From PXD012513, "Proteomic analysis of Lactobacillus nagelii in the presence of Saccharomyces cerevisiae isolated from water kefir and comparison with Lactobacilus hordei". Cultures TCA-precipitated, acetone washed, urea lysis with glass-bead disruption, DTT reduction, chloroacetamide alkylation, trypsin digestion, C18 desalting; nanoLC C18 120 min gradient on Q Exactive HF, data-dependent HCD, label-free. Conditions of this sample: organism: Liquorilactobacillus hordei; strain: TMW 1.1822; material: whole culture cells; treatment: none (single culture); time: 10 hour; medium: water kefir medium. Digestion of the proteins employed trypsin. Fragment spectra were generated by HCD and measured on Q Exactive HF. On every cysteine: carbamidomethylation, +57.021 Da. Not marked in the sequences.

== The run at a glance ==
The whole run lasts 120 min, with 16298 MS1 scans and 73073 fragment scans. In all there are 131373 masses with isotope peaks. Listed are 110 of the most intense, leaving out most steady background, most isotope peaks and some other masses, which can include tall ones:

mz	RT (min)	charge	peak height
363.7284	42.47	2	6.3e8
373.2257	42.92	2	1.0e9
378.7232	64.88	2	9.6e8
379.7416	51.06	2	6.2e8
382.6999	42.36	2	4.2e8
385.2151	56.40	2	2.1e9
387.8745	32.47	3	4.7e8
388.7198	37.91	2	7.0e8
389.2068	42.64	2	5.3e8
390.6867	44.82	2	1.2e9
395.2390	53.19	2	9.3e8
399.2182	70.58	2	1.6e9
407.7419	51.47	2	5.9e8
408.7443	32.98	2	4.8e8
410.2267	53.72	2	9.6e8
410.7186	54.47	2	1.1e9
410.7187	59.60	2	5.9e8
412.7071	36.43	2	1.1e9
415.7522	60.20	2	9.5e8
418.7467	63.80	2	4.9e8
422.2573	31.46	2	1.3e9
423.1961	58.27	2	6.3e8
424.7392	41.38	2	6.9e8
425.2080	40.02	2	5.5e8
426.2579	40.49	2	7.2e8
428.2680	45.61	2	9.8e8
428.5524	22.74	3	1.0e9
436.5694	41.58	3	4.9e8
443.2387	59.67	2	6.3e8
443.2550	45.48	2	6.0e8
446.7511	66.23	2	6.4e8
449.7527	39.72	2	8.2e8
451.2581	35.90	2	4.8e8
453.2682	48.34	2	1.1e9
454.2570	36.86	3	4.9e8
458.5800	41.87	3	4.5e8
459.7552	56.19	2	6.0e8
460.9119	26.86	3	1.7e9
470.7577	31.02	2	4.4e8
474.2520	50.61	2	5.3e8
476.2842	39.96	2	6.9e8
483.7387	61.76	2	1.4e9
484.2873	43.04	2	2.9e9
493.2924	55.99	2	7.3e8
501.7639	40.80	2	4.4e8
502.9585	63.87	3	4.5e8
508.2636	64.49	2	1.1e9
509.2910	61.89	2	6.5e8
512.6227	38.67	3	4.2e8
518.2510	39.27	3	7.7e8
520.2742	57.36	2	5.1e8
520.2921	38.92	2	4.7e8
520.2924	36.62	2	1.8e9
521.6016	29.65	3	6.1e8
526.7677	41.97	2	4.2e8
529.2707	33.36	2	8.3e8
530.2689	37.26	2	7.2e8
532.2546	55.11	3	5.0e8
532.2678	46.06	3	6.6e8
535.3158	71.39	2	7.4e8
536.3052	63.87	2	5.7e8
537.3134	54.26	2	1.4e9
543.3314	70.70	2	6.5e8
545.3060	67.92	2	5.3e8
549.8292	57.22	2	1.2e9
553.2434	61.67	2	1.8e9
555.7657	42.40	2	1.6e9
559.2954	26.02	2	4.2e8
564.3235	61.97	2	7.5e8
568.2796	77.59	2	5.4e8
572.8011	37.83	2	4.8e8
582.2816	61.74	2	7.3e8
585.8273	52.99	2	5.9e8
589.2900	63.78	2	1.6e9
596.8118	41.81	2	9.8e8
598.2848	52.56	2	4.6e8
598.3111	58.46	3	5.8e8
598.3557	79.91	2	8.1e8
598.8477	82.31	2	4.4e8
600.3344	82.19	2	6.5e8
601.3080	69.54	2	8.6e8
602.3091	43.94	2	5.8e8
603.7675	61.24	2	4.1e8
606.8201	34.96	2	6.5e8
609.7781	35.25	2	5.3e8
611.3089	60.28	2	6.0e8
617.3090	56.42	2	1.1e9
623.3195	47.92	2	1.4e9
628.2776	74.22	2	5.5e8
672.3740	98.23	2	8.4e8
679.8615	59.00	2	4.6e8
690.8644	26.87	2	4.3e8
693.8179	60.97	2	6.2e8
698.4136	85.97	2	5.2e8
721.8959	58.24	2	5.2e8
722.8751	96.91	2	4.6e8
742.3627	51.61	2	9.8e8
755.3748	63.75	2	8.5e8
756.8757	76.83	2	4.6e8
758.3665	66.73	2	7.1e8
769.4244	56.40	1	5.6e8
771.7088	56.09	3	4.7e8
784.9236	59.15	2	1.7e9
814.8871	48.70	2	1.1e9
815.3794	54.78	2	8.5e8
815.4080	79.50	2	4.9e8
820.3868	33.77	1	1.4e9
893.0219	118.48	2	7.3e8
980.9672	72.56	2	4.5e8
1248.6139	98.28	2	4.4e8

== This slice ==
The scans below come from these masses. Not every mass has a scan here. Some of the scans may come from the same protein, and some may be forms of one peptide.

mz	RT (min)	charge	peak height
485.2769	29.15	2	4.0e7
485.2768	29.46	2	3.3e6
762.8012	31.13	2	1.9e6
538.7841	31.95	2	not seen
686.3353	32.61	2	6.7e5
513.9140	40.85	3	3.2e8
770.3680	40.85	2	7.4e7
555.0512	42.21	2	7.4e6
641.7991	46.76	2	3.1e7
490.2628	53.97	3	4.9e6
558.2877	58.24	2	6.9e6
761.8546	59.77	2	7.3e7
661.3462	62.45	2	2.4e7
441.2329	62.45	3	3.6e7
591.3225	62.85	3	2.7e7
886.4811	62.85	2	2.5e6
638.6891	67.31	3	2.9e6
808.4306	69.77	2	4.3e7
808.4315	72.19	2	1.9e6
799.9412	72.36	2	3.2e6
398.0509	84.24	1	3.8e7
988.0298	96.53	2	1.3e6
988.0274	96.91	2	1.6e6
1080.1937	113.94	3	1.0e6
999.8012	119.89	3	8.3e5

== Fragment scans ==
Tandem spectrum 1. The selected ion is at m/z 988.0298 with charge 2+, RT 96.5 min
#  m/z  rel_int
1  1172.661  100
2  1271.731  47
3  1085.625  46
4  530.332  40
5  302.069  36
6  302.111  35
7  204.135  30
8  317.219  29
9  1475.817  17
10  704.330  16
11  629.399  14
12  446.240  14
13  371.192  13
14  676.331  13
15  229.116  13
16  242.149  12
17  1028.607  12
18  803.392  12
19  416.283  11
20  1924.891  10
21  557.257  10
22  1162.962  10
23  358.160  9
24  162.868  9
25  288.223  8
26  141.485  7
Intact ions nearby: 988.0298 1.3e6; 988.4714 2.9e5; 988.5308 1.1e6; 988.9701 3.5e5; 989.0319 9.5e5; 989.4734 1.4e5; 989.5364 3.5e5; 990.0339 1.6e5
Assignment: AAVEEGFVSGGGTALVNVIGK
Est. probability: 99%
Source protein: Chaperonin GroEL (groEL, A0A3Q8CLF6, Liquorilactobacillus hordei)
Ions assigned: 204.135 is y(2)+, 317.219 is y(3)+, 416.283 is y(4)+, 530.332 is y(5)+, 629.399 is y(6)+, 1028.607 is y(11)+, 1085.625 is y(12)+, 1172.661 is y(13)+, 1271.731 is y(14)+, 1475.817 is y(16)+, 242.149 is b(3)+, 371.192 is b(4)+, 557.257 is b(6)+, 704.330 is b(7)+, 803.392 is b(8)+, 676.331 is a(7)+, 358.160 is internal-VEE

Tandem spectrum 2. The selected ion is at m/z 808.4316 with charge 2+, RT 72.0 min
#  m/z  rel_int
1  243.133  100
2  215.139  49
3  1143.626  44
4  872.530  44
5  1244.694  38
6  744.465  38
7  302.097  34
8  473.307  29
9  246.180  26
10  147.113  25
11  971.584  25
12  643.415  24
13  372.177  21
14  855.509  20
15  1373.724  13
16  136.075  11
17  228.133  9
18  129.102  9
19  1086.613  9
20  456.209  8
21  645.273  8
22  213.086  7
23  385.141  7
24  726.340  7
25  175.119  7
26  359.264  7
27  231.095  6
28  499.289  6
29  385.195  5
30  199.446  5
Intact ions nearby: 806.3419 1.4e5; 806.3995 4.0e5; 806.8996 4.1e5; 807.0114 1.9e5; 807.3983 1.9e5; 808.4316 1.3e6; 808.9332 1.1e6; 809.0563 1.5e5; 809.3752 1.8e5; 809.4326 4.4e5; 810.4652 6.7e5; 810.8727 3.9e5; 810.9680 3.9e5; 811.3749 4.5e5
Assignment: LEETGDVQTGINIVK
Est. probability: 99%
Source protein: Chaperonin GroEL (groEL, A0A3Q8CLF6, Liquorilactobacillus hordei)
Ions assigned: 147.113 is y(1)+, 246.180 is y(2)+, 359.264 is y(3)+, 473.307 is y(4)+, 643.415 is y(6)+, 744.465 is y(7)+, 971.584 is y(9)+, 1086.613 is y(10)+, 1143.626 is y(11)+, 1244.694 is y(12)+, 1373.724 is y(13)+, 243.133 is b(2)+, 372.177 is b(3)+, 645.273 is b(6)+, 129.102 is y(1)-H2O+, 215.139 is a(2)+, 213.086 is internal-ET-H2O, 228.133 is internal-VQ, 231.095 is internal-ET

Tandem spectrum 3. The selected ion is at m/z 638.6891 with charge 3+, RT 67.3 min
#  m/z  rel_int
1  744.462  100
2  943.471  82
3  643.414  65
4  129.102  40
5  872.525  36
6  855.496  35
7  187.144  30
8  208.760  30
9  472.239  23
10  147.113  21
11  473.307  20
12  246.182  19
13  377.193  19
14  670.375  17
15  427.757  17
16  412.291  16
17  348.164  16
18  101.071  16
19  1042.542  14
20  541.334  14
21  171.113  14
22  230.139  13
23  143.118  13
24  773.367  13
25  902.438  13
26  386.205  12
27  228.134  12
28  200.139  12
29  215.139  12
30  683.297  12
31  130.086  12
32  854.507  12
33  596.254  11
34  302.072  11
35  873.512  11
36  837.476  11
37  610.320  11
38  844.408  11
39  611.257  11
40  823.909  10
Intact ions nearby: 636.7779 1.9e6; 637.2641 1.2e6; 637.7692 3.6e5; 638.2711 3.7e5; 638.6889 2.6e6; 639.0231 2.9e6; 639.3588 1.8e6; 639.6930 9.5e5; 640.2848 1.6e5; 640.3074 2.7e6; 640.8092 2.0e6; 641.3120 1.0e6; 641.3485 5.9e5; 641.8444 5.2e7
Relative to scan 2, this peptide measures about 298.20 Da heavier. The peaks in common include scan 2's y(1)+, y(2)+, y(4)+, y(6)+ and y(7)+. Shifted by that mass: that scan's b(2)+ to 541.334 (b(5)+ here), b(3)+ to 670.375 (b(6)+ here), b(6)+ to 943.471 (b(9)+ here).
Assignment: VAKLEETGDVQTGINIVK
Est. probability: 99%
Source protein: Chaperonin GroEL (groEL, A0A3Q8CLF6, Liquorilactobacillus hordei)
Ions assigned: 147.113 is y(1)+, 246.182 is y(2)+, 473.307 is y(4)+, 643.414 is y(6)+, 744.462 is y(7)+, 872.525 is y(8)+, 171.113 is b(2)+, 412.291 is b(4)+, 541.334 is b(5)+, 670.375 is b(6)+, 943.471 is b(9)+, 472.239 is b(9)++, 1042.542 is b(10)+, 129.102 is y(1)-H2O+, 130.086 is y(1)-NH3+, 854.507 is y(8)-H2O+, 855.496 is y(8)-NH3+, 427.757 is y(8)-H2O++, 143.118 is a(2)+, 200.139 is internal-AK, 228.134 is internal-VQ, 386.205 is internal-VQTG, 101.071 is imm. Q

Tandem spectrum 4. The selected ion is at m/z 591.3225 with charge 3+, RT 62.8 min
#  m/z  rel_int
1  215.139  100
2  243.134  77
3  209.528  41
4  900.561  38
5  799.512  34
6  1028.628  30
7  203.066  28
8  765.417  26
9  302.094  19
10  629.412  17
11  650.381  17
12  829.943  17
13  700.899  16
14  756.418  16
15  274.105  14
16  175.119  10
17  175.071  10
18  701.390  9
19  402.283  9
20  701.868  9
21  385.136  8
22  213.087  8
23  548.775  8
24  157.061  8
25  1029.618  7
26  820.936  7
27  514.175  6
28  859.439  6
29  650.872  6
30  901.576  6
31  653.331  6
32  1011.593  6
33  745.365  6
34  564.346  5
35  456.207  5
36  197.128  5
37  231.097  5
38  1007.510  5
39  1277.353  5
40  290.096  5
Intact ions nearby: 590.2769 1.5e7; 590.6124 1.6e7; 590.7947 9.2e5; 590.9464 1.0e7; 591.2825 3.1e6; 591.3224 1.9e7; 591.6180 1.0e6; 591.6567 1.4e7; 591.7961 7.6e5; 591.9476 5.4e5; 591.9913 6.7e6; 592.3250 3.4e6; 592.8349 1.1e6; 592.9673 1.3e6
Relative to scan 2, the neutral mass is about 156.10 Da heavier. Recurring here: scan 2's b(2)+. Moved by the same mass: scan 2's y(2)+ to 402.283 (y(3)+ here), y(4)+ to 629.412 (y(5)+ here), y(6)+ to 799.512 (y(7)+ here), y(7)+ to 900.561 (y(8)+ here).
Assignment: LEETGDVQTGINIVKR
Est. probability: 99%
Source protein: Chaperonin GroEL (groEL, A0A3Q8CLF6, Liquorilactobacillus hordei)
Ions assigned: 175.119 is y(1)+, 402.283 is y(3)+, 629.412 is y(5)+, 799.512 is y(7)+, 900.561 is y(8)+, 1028.628 is y(9)+, 564.346 is y(10)++, 650.381 is y(12)++, 700.899 is y(13)++, 765.417 is y(14)++, 829.943 is y(15)++, 243.134 is b(2)+, 1011.593 is y(9)-NH3+, 756.418 is y(14)-H2O++, 820.936 is y(15)-H2O++, 215.139 is a(2)+, 213.087 is internal-ET-H2O, 231.097 is internal-ET, 274.105 is internal-TGD

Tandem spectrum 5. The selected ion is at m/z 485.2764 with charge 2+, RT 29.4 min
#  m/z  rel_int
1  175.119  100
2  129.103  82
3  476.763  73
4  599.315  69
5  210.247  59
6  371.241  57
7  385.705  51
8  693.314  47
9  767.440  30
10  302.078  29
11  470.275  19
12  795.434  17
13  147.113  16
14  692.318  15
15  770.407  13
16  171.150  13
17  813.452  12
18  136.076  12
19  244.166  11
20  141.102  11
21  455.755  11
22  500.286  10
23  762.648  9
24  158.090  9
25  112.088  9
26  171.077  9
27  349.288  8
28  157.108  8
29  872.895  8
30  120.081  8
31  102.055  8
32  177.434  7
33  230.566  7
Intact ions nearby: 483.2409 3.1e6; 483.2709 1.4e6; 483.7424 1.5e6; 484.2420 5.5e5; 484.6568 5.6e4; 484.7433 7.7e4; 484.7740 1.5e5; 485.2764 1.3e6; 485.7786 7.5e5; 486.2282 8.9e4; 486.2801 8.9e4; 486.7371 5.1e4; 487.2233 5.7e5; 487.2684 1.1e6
Assignment: RALEEPVR
Est. probability: 99%
Source protein: Chaperonin GroEL (groEL, A0A3Q8CLF6, Liquorilactobacillus hordei)
Ions assigned: 175.119 is y(1)+, 371.241 is y(3)+, 500.286 is y(4)+, 813.452 is y(7)+, 470.275 is b(4)+, 599.315 is b(5)+, 795.434 is b(7)+, 157.108 is y(1)-H2O+, 158.090 is y(1)-NH3+, 767.440 is a(7)+, 476.763 is prec-NH3++, 102.055 is imm. E, 112.088 is imm. R-NH3

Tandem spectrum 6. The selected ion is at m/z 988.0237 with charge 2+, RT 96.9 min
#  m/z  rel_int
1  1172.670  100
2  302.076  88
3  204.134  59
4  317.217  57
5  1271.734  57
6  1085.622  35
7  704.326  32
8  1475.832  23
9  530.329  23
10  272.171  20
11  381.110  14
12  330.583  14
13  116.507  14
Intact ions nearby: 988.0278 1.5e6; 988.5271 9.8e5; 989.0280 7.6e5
Same precursor as scan 1 and at about the same time. The peaks in common include that scan's b(7)+, y(2)+, y(3)+, y(5)+, y(12)+, y(13)+, y(14)+ and y(16)+.
Assignment: AAVEEGFVSGGGTALVNVIGK
Est. probability: 90%
Source protein: Chaperonin GroEL (groEL, A0A3Q8CLF6, Liquorilactobacillus hordei)
Ions assigned: 204.134 is y(2)+, 317.217 is y(3)+, 530.329 is y(5)+, 1085.622 is y(12)+, 1172.670 is y(13)+, 1271.734 is y(14)+, 1475.832 is y(16)+, 704.326 is b(7)+

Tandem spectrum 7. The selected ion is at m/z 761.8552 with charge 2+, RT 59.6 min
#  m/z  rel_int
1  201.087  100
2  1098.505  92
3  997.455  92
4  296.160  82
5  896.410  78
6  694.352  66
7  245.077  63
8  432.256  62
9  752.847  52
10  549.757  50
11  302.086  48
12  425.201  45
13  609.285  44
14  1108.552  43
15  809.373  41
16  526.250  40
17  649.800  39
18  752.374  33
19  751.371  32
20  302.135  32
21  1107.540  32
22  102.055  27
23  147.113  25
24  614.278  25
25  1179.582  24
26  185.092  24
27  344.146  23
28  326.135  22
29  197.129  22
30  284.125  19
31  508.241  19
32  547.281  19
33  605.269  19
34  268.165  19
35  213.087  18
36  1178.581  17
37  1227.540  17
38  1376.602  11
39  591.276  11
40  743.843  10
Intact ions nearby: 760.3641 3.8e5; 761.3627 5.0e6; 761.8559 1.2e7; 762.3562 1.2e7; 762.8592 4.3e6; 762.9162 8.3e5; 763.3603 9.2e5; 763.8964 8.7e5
Assignment: [Gln->pyro-Glu]-QIAETTSDFDREK
Est. probability: 99%
Source protein: Chaperonin GroEL (groEL, A0A3Q8CLF6, Liquorilactobacillus hordei)
Ions assigned: 147.113 is y(1)+, 432.256 is y(3)+, 547.281 is y(4)+, 694.352 is y(5)+, 809.373 is y(6)+, 896.410 is y(7)+, 997.455 is y(8)+, 1098.505 is y(9)+, 549.757 is y(9)++, 1227.540 is y(10)+, 614.278 is y(10)++, 649.800 is y(11)++, 296.160 is b(3)+, 425.201 is b(4)+, 526.250 is b(5)+, 1376.602 is b(12)+, 605.269 is y(10)-H2O++, 508.241 is b(5)-H2O+, 609.285 is b(6)-H2O+, 197.129 is a(2)+, 268.165 is a(3)+, 752.847 is prec-H2O++, 201.087 is internal-AE, 284.125 is internal-AET-H2O, 302.135 is internal-AET, 102.055 is imm. E

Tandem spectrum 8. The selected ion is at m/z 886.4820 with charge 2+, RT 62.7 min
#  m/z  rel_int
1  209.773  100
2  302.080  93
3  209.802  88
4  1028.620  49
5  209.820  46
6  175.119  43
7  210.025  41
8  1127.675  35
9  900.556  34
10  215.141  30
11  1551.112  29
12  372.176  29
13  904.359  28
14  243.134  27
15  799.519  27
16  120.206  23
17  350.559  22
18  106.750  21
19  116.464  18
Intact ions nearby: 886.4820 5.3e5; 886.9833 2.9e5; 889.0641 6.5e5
The same neutral mass as scan 4, at another charge and at about the same time. The peaks in common include scan 4's b(2)+, y(1)+, y(7)+, y(8)+ and y(9)+.
Assignment: LEETGDVQTGINIVKR
Est. probability: 90%
Source protein: Chaperonin GroEL (groEL, A0A3Q8CLF6, Liquorilactobacillus hordei)
Ions assigned: 175.119 is y(1)+, 799.519 is y(7)+, 900.556 is y(8)+, 1028.620 is y(9)+, 1127.675 is y(10)+, 243.134 is b(2)+, 372.176 is b(3)+, 215.141 is a(2)+

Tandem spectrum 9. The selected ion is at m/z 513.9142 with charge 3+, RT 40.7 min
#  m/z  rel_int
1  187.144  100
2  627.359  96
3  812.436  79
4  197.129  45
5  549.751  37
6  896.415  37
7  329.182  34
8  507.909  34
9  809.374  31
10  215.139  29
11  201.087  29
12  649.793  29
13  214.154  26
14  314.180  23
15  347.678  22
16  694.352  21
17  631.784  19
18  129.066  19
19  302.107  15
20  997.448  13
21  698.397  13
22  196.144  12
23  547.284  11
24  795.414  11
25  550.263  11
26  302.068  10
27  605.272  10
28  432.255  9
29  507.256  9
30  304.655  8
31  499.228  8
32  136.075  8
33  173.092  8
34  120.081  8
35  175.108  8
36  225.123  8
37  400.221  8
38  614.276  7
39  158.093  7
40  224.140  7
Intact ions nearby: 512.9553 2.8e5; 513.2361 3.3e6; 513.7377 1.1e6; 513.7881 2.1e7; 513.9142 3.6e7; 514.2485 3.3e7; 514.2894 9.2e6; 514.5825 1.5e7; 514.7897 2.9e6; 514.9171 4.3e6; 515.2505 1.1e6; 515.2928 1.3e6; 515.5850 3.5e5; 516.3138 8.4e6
Against scan 7, the neutral mass is about 17.02 Da heavier. The peaks in common include that scan's y(4)+, y(5)+, y(6)+, y(7)+, y(8)+, y(9)++, y(10)++ and y(11)++.
Assignment: QIAETTSDFDREK
Est. probability: 99%
Source protein: Chaperonin GroEL (groEL, A0A3Q8CLF6, Liquorilactobacillus hordei)
Ions assigned: 432.255 is y(3)+, 547.284 is y(4)+, 694.352 is y(5)+, 347.678 is y(5)++, 809.374 is y(6)+, 896.415 is y(7)+, 997.448 is y(8)+, 499.228 is y(8)++, 549.751 is y(9)++, 614.276 is y(10)++, 649.793 is y(11)++, 605.272 is y(10)-H2O++, 224.140 is b(2)-H2O+, 225.123 is b(2)-NH3+, 214.154 is a(2)+, 507.909 is prec-H2O+++, 120.081 is imm. F

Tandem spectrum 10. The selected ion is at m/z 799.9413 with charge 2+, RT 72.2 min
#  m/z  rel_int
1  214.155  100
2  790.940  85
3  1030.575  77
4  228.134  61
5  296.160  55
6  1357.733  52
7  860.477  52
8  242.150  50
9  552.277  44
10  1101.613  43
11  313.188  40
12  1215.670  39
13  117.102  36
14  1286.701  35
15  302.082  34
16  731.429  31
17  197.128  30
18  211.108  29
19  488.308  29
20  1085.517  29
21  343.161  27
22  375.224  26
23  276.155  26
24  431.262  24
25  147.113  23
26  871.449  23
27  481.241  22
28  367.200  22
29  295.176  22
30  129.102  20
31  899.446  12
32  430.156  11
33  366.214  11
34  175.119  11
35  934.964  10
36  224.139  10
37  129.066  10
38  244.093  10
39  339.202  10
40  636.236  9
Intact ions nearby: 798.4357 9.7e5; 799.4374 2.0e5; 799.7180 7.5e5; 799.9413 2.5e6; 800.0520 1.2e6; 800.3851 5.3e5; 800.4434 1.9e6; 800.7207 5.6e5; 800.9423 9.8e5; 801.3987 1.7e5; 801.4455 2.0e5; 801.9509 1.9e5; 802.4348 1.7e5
Assignment: QIAANAGLEGSVIVEK
Est. probability: 99%
Source protein: Chaperonin GroEL (groEL, A0A3Q8CLF6, Liquorilactobacillus hordei)
Ions assigned: 147.113 is y(1)+, 276.155 is y(2)+, 375.224 is y(3)+, 488.308 is y(4)+, 731.429 is y(7)+, 860.477 is y(8)+, 1030.575 is y(10)+, 1101.613 is y(11)+, 1286.701 is y(13)+, 1357.733 is y(14)+, 242.150 is b(2)+, 313.188 is b(3)+, 129.102 is y(1)-H2O+, 224.139 is b(2)-H2O+, 295.176 is b(3)-H2O+, 296.160 is b(3)-NH3+, 366.214 is b(4)-H2O+, 367.200 is b(4)-NH3+, 481.241 is b(5)-NH3+, 552.277 is b(6)-NH3+, 214.155 is a(2)+, 790.940 is prec-H2O++, 129.066 is internal-AG

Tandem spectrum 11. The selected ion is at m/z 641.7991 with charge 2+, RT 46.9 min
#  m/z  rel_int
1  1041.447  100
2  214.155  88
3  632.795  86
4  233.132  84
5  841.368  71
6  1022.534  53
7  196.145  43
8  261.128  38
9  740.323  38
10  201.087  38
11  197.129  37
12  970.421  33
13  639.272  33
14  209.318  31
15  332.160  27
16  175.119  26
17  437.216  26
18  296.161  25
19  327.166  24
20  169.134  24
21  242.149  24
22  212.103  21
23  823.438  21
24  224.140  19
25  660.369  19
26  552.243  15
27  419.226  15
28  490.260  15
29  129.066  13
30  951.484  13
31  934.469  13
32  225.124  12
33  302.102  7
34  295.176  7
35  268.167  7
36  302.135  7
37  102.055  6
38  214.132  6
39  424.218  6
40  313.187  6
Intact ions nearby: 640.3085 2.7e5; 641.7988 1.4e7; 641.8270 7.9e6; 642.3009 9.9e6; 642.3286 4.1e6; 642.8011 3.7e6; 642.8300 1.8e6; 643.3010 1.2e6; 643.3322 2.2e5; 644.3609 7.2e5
Against scan 9, the neutral mass is about 257.14 Da lighter. Moved by the same mass: scan 9's y(3)+ to 175.119 (y(1)+ here), y(5)+ to 437.216 (y(3)+ here), y(6)+ to 552.243 (y(4)+ here), y(7)+ to 639.272 (y(5)+ here), y(8)+ to 740.323 (y(6)+ here).
Assignment: QIAETTSDFDR
Est. probability: 99%
Source protein: Chaperonin GroEL (groEL, A0A3Q8CLF6, Liquorilactobacillus hordei)
Ions assigned: 175.119 is y(1)+, 437.216 is y(3)+, 552.243 is y(4)+, 639.272 is y(5)+, 740.323 is y(6)+, 841.368 is y(7)+, 970.421 is y(8)+, 1041.447 is y(9)+, 242.149 is b(2)+, 313.187 is b(3)+, 224.140 is b(2)-H2O+, 225.124 is b(2)-NH3+, 295.176 is b(3)-H2O+, 296.161 is b(3)-NH3+, 424.218 is b(4)-H2O+, 214.155 is a(2)+, 632.795 is prec-H2O++, 201.087 is internal-AE, 302.135 is internal-AET, 102.055 is imm. E
Apparently also in the isolation window: M[Oxidation]IAQYGIASANK, 2+, precursor 641.83. Ions: 261.128 is b(2)+, 419.226 is y(4)+, 490.260 is y(5)+, 660.369 is y(7)+, 951.484 is y(9)+

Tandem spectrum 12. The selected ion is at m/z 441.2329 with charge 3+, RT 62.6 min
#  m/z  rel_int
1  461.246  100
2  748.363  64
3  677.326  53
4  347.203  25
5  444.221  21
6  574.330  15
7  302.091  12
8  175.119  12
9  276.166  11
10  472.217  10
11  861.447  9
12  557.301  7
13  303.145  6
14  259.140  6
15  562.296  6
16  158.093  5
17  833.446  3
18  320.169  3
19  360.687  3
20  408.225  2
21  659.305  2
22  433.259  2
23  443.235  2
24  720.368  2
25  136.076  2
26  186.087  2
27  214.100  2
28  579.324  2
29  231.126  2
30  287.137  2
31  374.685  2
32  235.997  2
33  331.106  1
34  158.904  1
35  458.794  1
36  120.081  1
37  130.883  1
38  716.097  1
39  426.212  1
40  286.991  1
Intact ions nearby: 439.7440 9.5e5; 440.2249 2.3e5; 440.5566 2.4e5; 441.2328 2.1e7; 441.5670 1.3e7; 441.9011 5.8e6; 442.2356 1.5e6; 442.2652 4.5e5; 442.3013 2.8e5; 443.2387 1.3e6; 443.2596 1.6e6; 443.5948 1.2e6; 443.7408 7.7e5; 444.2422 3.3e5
Assignment: YRIEDALNATR
Est. probability: 99%
Source protein: Chaperonin GroEL (groEL, A0A3Q8CLF6, Liquorilactobacillus hordei)
Ions assigned: 175.119 is y(1)+, 276.166 is y(2)+, 347.203 is y(3)+, 461.246 is y(4)+, 231.126 is y(4)++, 574.330 is y(5)+, 320.169 is b(2)+, 433.259 is b(3)+, 562.296 is b(4)+, 677.326 is b(5)+, 748.363 is b(6)+, 374.685 is b(6)++, 861.447 is b(7)+, 158.093 is y(1)-NH3+, 259.140 is y(2)-NH3+, 443.235 is y(4)-H2O+, 444.221 is y(4)-NH3+, 557.301 is y(5)-NH3+, 303.145 is b(2)-NH3+, 720.368 is a(6)+, 833.446 is a(7)+, 186.087 is internal-NA, 287.137 is internal-NAT, 136.076 is imm. Y

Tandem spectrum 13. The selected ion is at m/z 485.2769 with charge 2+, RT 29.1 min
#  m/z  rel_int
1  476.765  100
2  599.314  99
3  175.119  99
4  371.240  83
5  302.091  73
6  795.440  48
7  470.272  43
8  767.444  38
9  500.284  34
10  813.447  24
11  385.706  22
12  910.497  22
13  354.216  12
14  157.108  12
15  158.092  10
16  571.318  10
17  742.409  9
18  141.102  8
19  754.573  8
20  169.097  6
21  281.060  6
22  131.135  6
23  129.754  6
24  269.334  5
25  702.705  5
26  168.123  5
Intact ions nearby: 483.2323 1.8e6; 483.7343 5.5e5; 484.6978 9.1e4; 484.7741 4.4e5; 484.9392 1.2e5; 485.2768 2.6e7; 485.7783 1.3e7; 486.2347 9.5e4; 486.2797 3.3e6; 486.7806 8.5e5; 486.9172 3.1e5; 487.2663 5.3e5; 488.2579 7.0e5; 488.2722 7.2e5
Same precursor as scan 5 and at about the same time. Recurring here: that scan's b(4)+, b(5)+, b(7)+, y(1)+, y(3)+, y(4)+ and y(7)+.
Assignment: RALEEPVR
Est. probability: 99%
Source protein: Chaperonin GroEL (groEL, A0A3Q8CLF6, Liquorilactobacillus hordei)
Ions assigned: 175.119 is y(1)+, 371.240 is y(3)+, 500.284 is y(4)+, 742.409 is y(6)+, 813.447 is y(7)+, 470.272 is b(4)+, 599.314 is b(5)+, 795.440 is b(7)+, 157.108 is y(1)-H2O+, 158.092 is y(1)-NH3+, 354.216 is y(3)-NH3+, 571.318 is a(5)+, 767.444 is a(7)+, 476.765 is prec-NH3++

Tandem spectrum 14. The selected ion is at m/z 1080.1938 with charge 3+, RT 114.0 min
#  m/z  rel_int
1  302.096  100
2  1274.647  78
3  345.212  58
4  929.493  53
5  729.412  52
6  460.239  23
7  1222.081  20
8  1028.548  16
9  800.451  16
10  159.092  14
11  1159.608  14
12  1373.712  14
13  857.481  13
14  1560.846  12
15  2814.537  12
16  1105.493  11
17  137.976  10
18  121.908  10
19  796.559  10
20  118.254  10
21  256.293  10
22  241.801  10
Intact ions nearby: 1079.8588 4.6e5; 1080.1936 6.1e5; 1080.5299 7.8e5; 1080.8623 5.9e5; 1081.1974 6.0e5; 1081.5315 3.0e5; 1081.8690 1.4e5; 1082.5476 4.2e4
Assignment: LKSQETGIGYNAATDEWVDMVEAGIVDPTK selected as M+1
Est. probability: 90%
Source protein: Chaperonin GroEL (groEL, A0A3Q8CLF6, Liquorilactobacillus hordei)
Ions assigned: 345.212 is y(3)+, 460.239 is y(4)+, 729.412 is y(7)+, 800.451 is y(8)+, 929.493 is y(9)+, 1028.548 is y(10)+, 1159.608 is y(11)+, 1274.647 is y(12)+, 1373.712 is y(13)+, 857.481 is b(8)+, 1105.493 is b(20)++, 159.092 is imm. W

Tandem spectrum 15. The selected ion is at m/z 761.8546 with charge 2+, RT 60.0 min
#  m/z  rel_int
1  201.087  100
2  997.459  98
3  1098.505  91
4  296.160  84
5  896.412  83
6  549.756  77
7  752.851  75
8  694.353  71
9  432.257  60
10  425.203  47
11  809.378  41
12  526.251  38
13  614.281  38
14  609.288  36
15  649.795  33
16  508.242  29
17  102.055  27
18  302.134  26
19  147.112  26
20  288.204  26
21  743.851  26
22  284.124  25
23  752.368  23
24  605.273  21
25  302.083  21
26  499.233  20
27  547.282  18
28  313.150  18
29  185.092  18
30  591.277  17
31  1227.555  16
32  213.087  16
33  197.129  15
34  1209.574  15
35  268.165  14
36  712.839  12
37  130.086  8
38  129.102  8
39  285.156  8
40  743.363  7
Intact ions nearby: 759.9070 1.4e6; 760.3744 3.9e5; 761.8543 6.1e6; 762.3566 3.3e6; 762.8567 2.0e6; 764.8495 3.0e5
Same precursor as scan 7 and at about the same time. Recurring here: that scan's y(6)+, y(7)+, y(8)+, y(9)+, y(9)++, y(10)+, y(10)++ and y(11)++.
Assignment: [Gln->pyro-Glu]-QIAETTSDFDREK
Est. probability: 99%
Source protein: Chaperonin GroEL (groEL, A0A3Q8CLF6, Liquorilactobacillus hordei)
Ions assigned: 147.112 is y(1)+, 432.257 is y(3)+, 547.282 is y(4)+, 694.353 is y(5)+, 809.378 is y(6)+, 896.412 is y(7)+, 997.459 is y(8)+, 499.233 is y(8)++, 1098.505 is y(9)+, 549.756 is y(9)++, 1227.555 is y(10)+, 614.281 is y(10)++, 649.795 is y(11)++, 296.160 is b(3)+, 425.203 is b(4)+, 526.251 is b(5)+, 129.102 is y(1)-H2O+, 130.086 is y(1)-NH3+, 605.273 is y(10)-H2O++, 508.242 is b(5)-H2O+, 609.288 is b(6)-H2O+, 197.129 is a(2)+, 268.165 is a(3)+, 752.851 is prec-H2O++, 201.087 is internal-AE, 284.124 is internal-AET-H2O, 302.134 is internal-AET, 102.055 is imm. E

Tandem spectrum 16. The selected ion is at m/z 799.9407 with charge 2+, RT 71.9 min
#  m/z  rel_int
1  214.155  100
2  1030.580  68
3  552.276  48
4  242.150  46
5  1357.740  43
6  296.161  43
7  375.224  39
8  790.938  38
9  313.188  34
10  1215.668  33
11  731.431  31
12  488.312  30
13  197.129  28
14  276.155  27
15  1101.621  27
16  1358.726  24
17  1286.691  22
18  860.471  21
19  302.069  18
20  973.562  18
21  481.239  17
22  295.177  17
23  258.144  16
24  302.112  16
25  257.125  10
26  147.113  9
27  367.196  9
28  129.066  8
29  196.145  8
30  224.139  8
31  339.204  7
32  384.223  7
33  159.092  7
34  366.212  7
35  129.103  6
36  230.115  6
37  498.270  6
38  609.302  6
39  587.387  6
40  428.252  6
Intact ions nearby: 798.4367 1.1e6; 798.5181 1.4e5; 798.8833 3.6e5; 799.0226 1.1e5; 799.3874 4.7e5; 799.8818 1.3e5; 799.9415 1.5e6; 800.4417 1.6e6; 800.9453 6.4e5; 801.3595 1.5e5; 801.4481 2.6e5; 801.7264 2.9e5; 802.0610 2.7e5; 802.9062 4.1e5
Same precursor as scan 10 and at about the same time. Recurring here: scan 10's y(3)+, y(4)+, y(7)+, y(8)+, y(10)+, y(11)+, y(13)+ and y(14)+.
Assignment: QIAANAGLEGSVIVEK
Est. probability: 99%
Source protein: Chaperonin GroEL (groEL, A0A3Q8CLF6, Liquorilactobacillus hordei)
Ions assigned: 147.113 is y(1)+, 276.155 is y(2)+, 375.224 is y(3)+, 488.312 is y(4)+, 587.387 is y(5)+, 731.431 is y(7)+, 860.471 is y(8)+, 973.562 is y(9)+, 1030.580 is y(10)+, 1101.621 is y(11)+, 1215.668 is y(12)+, 1286.691 is y(13)+, 1357.740 is y(14)+, 242.150 is b(2)+, 313.188 is b(3)+, 384.223 is b(4)+, 498.270 is b(5)+, 129.103 is y(1)-H2O+, 258.144 is y(2)-H2O+, 224.139 is b(2)-H2O+, 295.177 is b(3)-H2O+, 296.161 is b(3)-NH3+, 366.212 is b(4)-H2O+, 367.196 is b(4)-NH3+, 481.239 is b(5)-NH3+, 552.276 is b(6)-NH3+, 609.302 is b(7)-NH3+, 214.155 is a(2)+, 790.938 is prec-H2O++, 129.066 is internal-AG, 257.125 is internal-AAN

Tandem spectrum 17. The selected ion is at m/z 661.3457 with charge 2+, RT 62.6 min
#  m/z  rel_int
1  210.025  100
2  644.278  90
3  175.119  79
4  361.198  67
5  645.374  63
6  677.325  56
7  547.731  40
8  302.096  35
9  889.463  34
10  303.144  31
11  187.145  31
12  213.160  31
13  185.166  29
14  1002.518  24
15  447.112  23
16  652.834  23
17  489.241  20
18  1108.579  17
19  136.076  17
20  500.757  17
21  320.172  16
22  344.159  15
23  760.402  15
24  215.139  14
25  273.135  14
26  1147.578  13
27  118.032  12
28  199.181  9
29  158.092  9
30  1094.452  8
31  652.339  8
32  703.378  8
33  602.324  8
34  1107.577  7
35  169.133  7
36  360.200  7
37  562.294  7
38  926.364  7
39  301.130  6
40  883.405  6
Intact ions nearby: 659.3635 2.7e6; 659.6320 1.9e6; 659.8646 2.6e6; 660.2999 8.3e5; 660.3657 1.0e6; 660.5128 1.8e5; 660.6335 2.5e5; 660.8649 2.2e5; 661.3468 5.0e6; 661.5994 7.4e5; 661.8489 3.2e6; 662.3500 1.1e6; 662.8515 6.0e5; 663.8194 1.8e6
The same neutral mass as scan 12, at another charge and at about the same time. Shared peaks include scan 12's b(2)+, b(4)+, b(5)+ and y(1)+.
Assignment: YRIEDALNATR
Est. probability: 90%
Source protein: Chaperonin GroEL (groEL, A0A3Q8CLF6, Liquorilactobacillus hordei)
Ions assigned: 175.119 is y(1)+, 645.374 is y(6)+, 760.402 is y(7)+, 1002.518 is y(9)+, 320.172 is b(2)+, 562.294 is b(4)+, 677.325 is b(5)+, 1147.578 is b(10)+, 158.092 is y(1)-NH3+, 303.144 is b(2)-NH3+, 652.339 is prec-H2O++, 652.834 is prec-NH3++, 136.076 is imm. Y

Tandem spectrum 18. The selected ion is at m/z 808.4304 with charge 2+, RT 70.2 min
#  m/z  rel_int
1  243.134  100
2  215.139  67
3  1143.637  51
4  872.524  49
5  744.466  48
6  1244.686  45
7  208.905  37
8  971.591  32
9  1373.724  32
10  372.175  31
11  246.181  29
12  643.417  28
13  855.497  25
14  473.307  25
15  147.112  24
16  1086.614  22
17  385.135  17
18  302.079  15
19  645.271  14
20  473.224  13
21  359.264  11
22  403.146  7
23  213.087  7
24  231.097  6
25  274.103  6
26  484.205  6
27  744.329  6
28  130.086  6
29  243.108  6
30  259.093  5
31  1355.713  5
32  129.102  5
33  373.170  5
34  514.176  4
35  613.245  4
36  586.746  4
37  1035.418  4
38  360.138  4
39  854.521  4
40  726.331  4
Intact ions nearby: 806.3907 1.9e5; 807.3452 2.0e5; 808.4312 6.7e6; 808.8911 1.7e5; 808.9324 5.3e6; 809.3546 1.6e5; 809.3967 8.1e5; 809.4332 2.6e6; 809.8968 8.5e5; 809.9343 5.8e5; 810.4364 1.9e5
Same precursor as scan 2, but 2 min earlier. The peaks in common include that scan's y(4)+, y(6)+, y(7)+, y(9)+, y(10)+, y(11)+, y(12)+ and y(13)+.
Assignment: LEETGDVQTGINIVK
Est. probability: 99%
Source protein: Chaperonin GroEL (groEL, A0A3Q8CLF6, Liquorilactobacillus hordei)
Ions assigned: 147.112 is y(1)+, 246.181 is y(2)+, 359.264 is y(3)+, 473.307 is y(4)+, 643.417 is y(6)+, 744.466 is y(7)+, 872.524 is y(8)+, 971.591 is y(9)+, 1086.614 is y(10)+, 1143.637 is y(11)+, 1244.686 is y(12)+, 1373.724 is y(13)+, 243.134 is b(2)+, 372.175 is b(3)+, 473.224 is b(4)+, 645.271 is b(6)+, 129.102 is y(1)-H2O+, 130.086 is y(1)-NH3+, 855.497 is y(8)-NH3+, 1355.713 is y(13)-H2O+, 726.331 is b(7)-H2O+, 215.139 is a(2)+, 213.087 is internal-ET-H2O, 231.097 is internal-ET, 259.093 is internal-EE, 274.103 is internal-TGD, 360.138 is internal-EET, 373.170 is internal-TGDV, 403.146 is internal-ETGD

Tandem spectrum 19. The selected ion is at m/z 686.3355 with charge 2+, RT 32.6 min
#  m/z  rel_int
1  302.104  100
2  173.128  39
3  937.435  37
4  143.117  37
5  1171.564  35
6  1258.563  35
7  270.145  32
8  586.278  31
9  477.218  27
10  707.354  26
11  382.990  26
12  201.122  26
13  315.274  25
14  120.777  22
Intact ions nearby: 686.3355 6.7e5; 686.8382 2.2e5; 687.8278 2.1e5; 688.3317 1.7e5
Assignment: ISSFETDTSEKK
Est. probability: 90%
Source protein: LiaF transmembrane domain-containing protein (BSQ49_08880, A0A3S6QQF1, Liquorilactobacillus hordei)
Ions assigned: 707.354 is y(6)+, 937.435 is y(8)+, 1171.564 is y(10)+, 586.278 is y(10)++, 1258.563 is y(11)+, 201.122 is b(2)+, 270.145 is b(3)-H2O+, 173.128 is a(2)+

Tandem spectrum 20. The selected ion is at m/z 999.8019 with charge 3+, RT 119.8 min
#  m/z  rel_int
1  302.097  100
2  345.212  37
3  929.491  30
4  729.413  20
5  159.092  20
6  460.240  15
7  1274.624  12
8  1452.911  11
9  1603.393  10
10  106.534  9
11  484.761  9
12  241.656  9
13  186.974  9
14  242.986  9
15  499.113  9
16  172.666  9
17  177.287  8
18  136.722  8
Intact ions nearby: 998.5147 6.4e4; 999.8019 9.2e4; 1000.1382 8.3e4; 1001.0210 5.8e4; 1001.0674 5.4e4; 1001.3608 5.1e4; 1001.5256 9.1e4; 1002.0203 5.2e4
Assignment: SQETGIGYNAATDEWVDMVEAGIVDPTK selected as M+1
Est. probability: 60%
Source protein: Chaperonin GroEL (groEL, A0A3Q8CLF6, Liquorilactobacillus hordei), if the peptide is right
Ions assigned: 345.212 is y(3)+, 460.240 is y(4)+, 729.413 is y(7)+, 929.491 is y(9)+, 1274.624 is y(12)+, 159.092 is imm. W

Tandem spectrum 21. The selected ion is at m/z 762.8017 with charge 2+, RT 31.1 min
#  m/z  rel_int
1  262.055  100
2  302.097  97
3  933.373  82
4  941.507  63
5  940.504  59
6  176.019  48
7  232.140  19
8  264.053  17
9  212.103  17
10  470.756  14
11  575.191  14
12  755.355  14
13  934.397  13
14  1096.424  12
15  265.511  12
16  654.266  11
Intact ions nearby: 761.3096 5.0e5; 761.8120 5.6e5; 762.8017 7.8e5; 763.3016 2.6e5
Assignment: unassigned

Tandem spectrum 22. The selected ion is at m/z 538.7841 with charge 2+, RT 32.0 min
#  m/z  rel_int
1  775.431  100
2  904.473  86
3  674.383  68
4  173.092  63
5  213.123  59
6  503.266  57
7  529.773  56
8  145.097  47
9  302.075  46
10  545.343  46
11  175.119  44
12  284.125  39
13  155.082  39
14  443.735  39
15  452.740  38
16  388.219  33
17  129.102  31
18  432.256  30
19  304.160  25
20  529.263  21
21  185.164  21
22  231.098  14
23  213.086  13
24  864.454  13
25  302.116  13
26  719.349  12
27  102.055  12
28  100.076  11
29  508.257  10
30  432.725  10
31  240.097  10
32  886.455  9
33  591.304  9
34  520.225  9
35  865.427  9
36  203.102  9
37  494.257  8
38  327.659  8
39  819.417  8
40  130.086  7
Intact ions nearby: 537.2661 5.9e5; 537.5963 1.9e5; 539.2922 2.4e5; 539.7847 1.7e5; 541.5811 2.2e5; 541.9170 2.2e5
Assignment: ATETELKER
Est. probability: 99%
Source protein: Chaperonin GroEL (groEL, A0A3Q8CLF6, Liquorilactobacillus hordei)
Ions assigned: 175.119 is y(1)+, 304.160 is y(2)+, 432.256 is y(3)+, 545.343 is y(4)+, 674.383 is y(5)+, 775.431 is y(6)+, 388.219 is y(6)++, 904.473 is y(7)+, 452.740 is y(7)++, 503.266 is y(8)++, 173.092 is b(2)+, 886.455 is y(7)-H2O+, 443.735 is y(7)-H2O++, 494.257 is y(8)-H2O++, 155.082 is b(2)-H2O+, 284.125 is b(3)-H2O+, 145.097 is a(2)+, 529.773 is prec-H2O++, 203.102 is internal-TE-CO, 213.086 is internal-TE-H2O, 231.098 is internal-TE, 102.055 is imm. E

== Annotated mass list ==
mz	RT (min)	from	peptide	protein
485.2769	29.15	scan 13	RALEEPVR	groEL
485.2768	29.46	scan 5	RALEEPVR	groEL
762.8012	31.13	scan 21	unassigned	-
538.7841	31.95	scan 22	ATETELKER	groEL
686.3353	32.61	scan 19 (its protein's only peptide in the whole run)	ISSFETDTSEKK	LiaF transmembrane domain-containing protein (A0A3S6QQF1) (rests on one peptide)
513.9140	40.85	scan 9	QIAETTSDFDREK	groEL
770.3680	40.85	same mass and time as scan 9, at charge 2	QIAETTSDFDREK	groEL
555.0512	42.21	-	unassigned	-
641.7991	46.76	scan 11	QIAETTSDFDR	groEL
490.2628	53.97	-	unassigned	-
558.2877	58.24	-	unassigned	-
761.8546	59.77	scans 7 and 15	[Gln->pyro-Glu]-QIAETTSDFDREK	groEL
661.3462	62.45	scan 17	YRIEDALNATR	groEL
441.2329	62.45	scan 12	YRIEDALNATR	groEL
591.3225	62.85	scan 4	LEETGDVQTGINIVKR	groEL
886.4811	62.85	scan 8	LEETGDVQTGINIVKR	groEL
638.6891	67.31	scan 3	VAKLEETGDVQTGINIVK	groEL
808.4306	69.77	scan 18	LEETGDVQTGINIVK	groEL
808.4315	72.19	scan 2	LEETGDVQTGINIVK	groEL
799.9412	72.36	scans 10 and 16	QIAANAGLEGSVIVEK	groEL
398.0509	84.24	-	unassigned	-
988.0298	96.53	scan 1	AAVEEGFVSGGGTALVNVIGK	groEL
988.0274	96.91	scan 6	AAVEEGFVSGGGTALVNVIGK	groEL
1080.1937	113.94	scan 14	LKSQETGIGYNAATDEWVDMVEAGIVDPTK selected as M+1	groEL
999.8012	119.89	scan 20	SQETGIGYNAATDEWVDMVEAGIVDPTK selected as M+1 (uncertain)	groEL, if the peptide is right

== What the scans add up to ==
- Scans 1, 2, 3, 4, 5, 6, 7, 8, 9, 10, 11, 12, 13, 14, 15, 16, 17, 18 and 22: 11 peptides of Chaperonin GroEL (groEL, A0A3Q8CLF6, Liquorilactobacillus hordei). These scans cover residues 350-362, 382-390 and 392-495 of its 540 residues. Scan 20 may belong here too.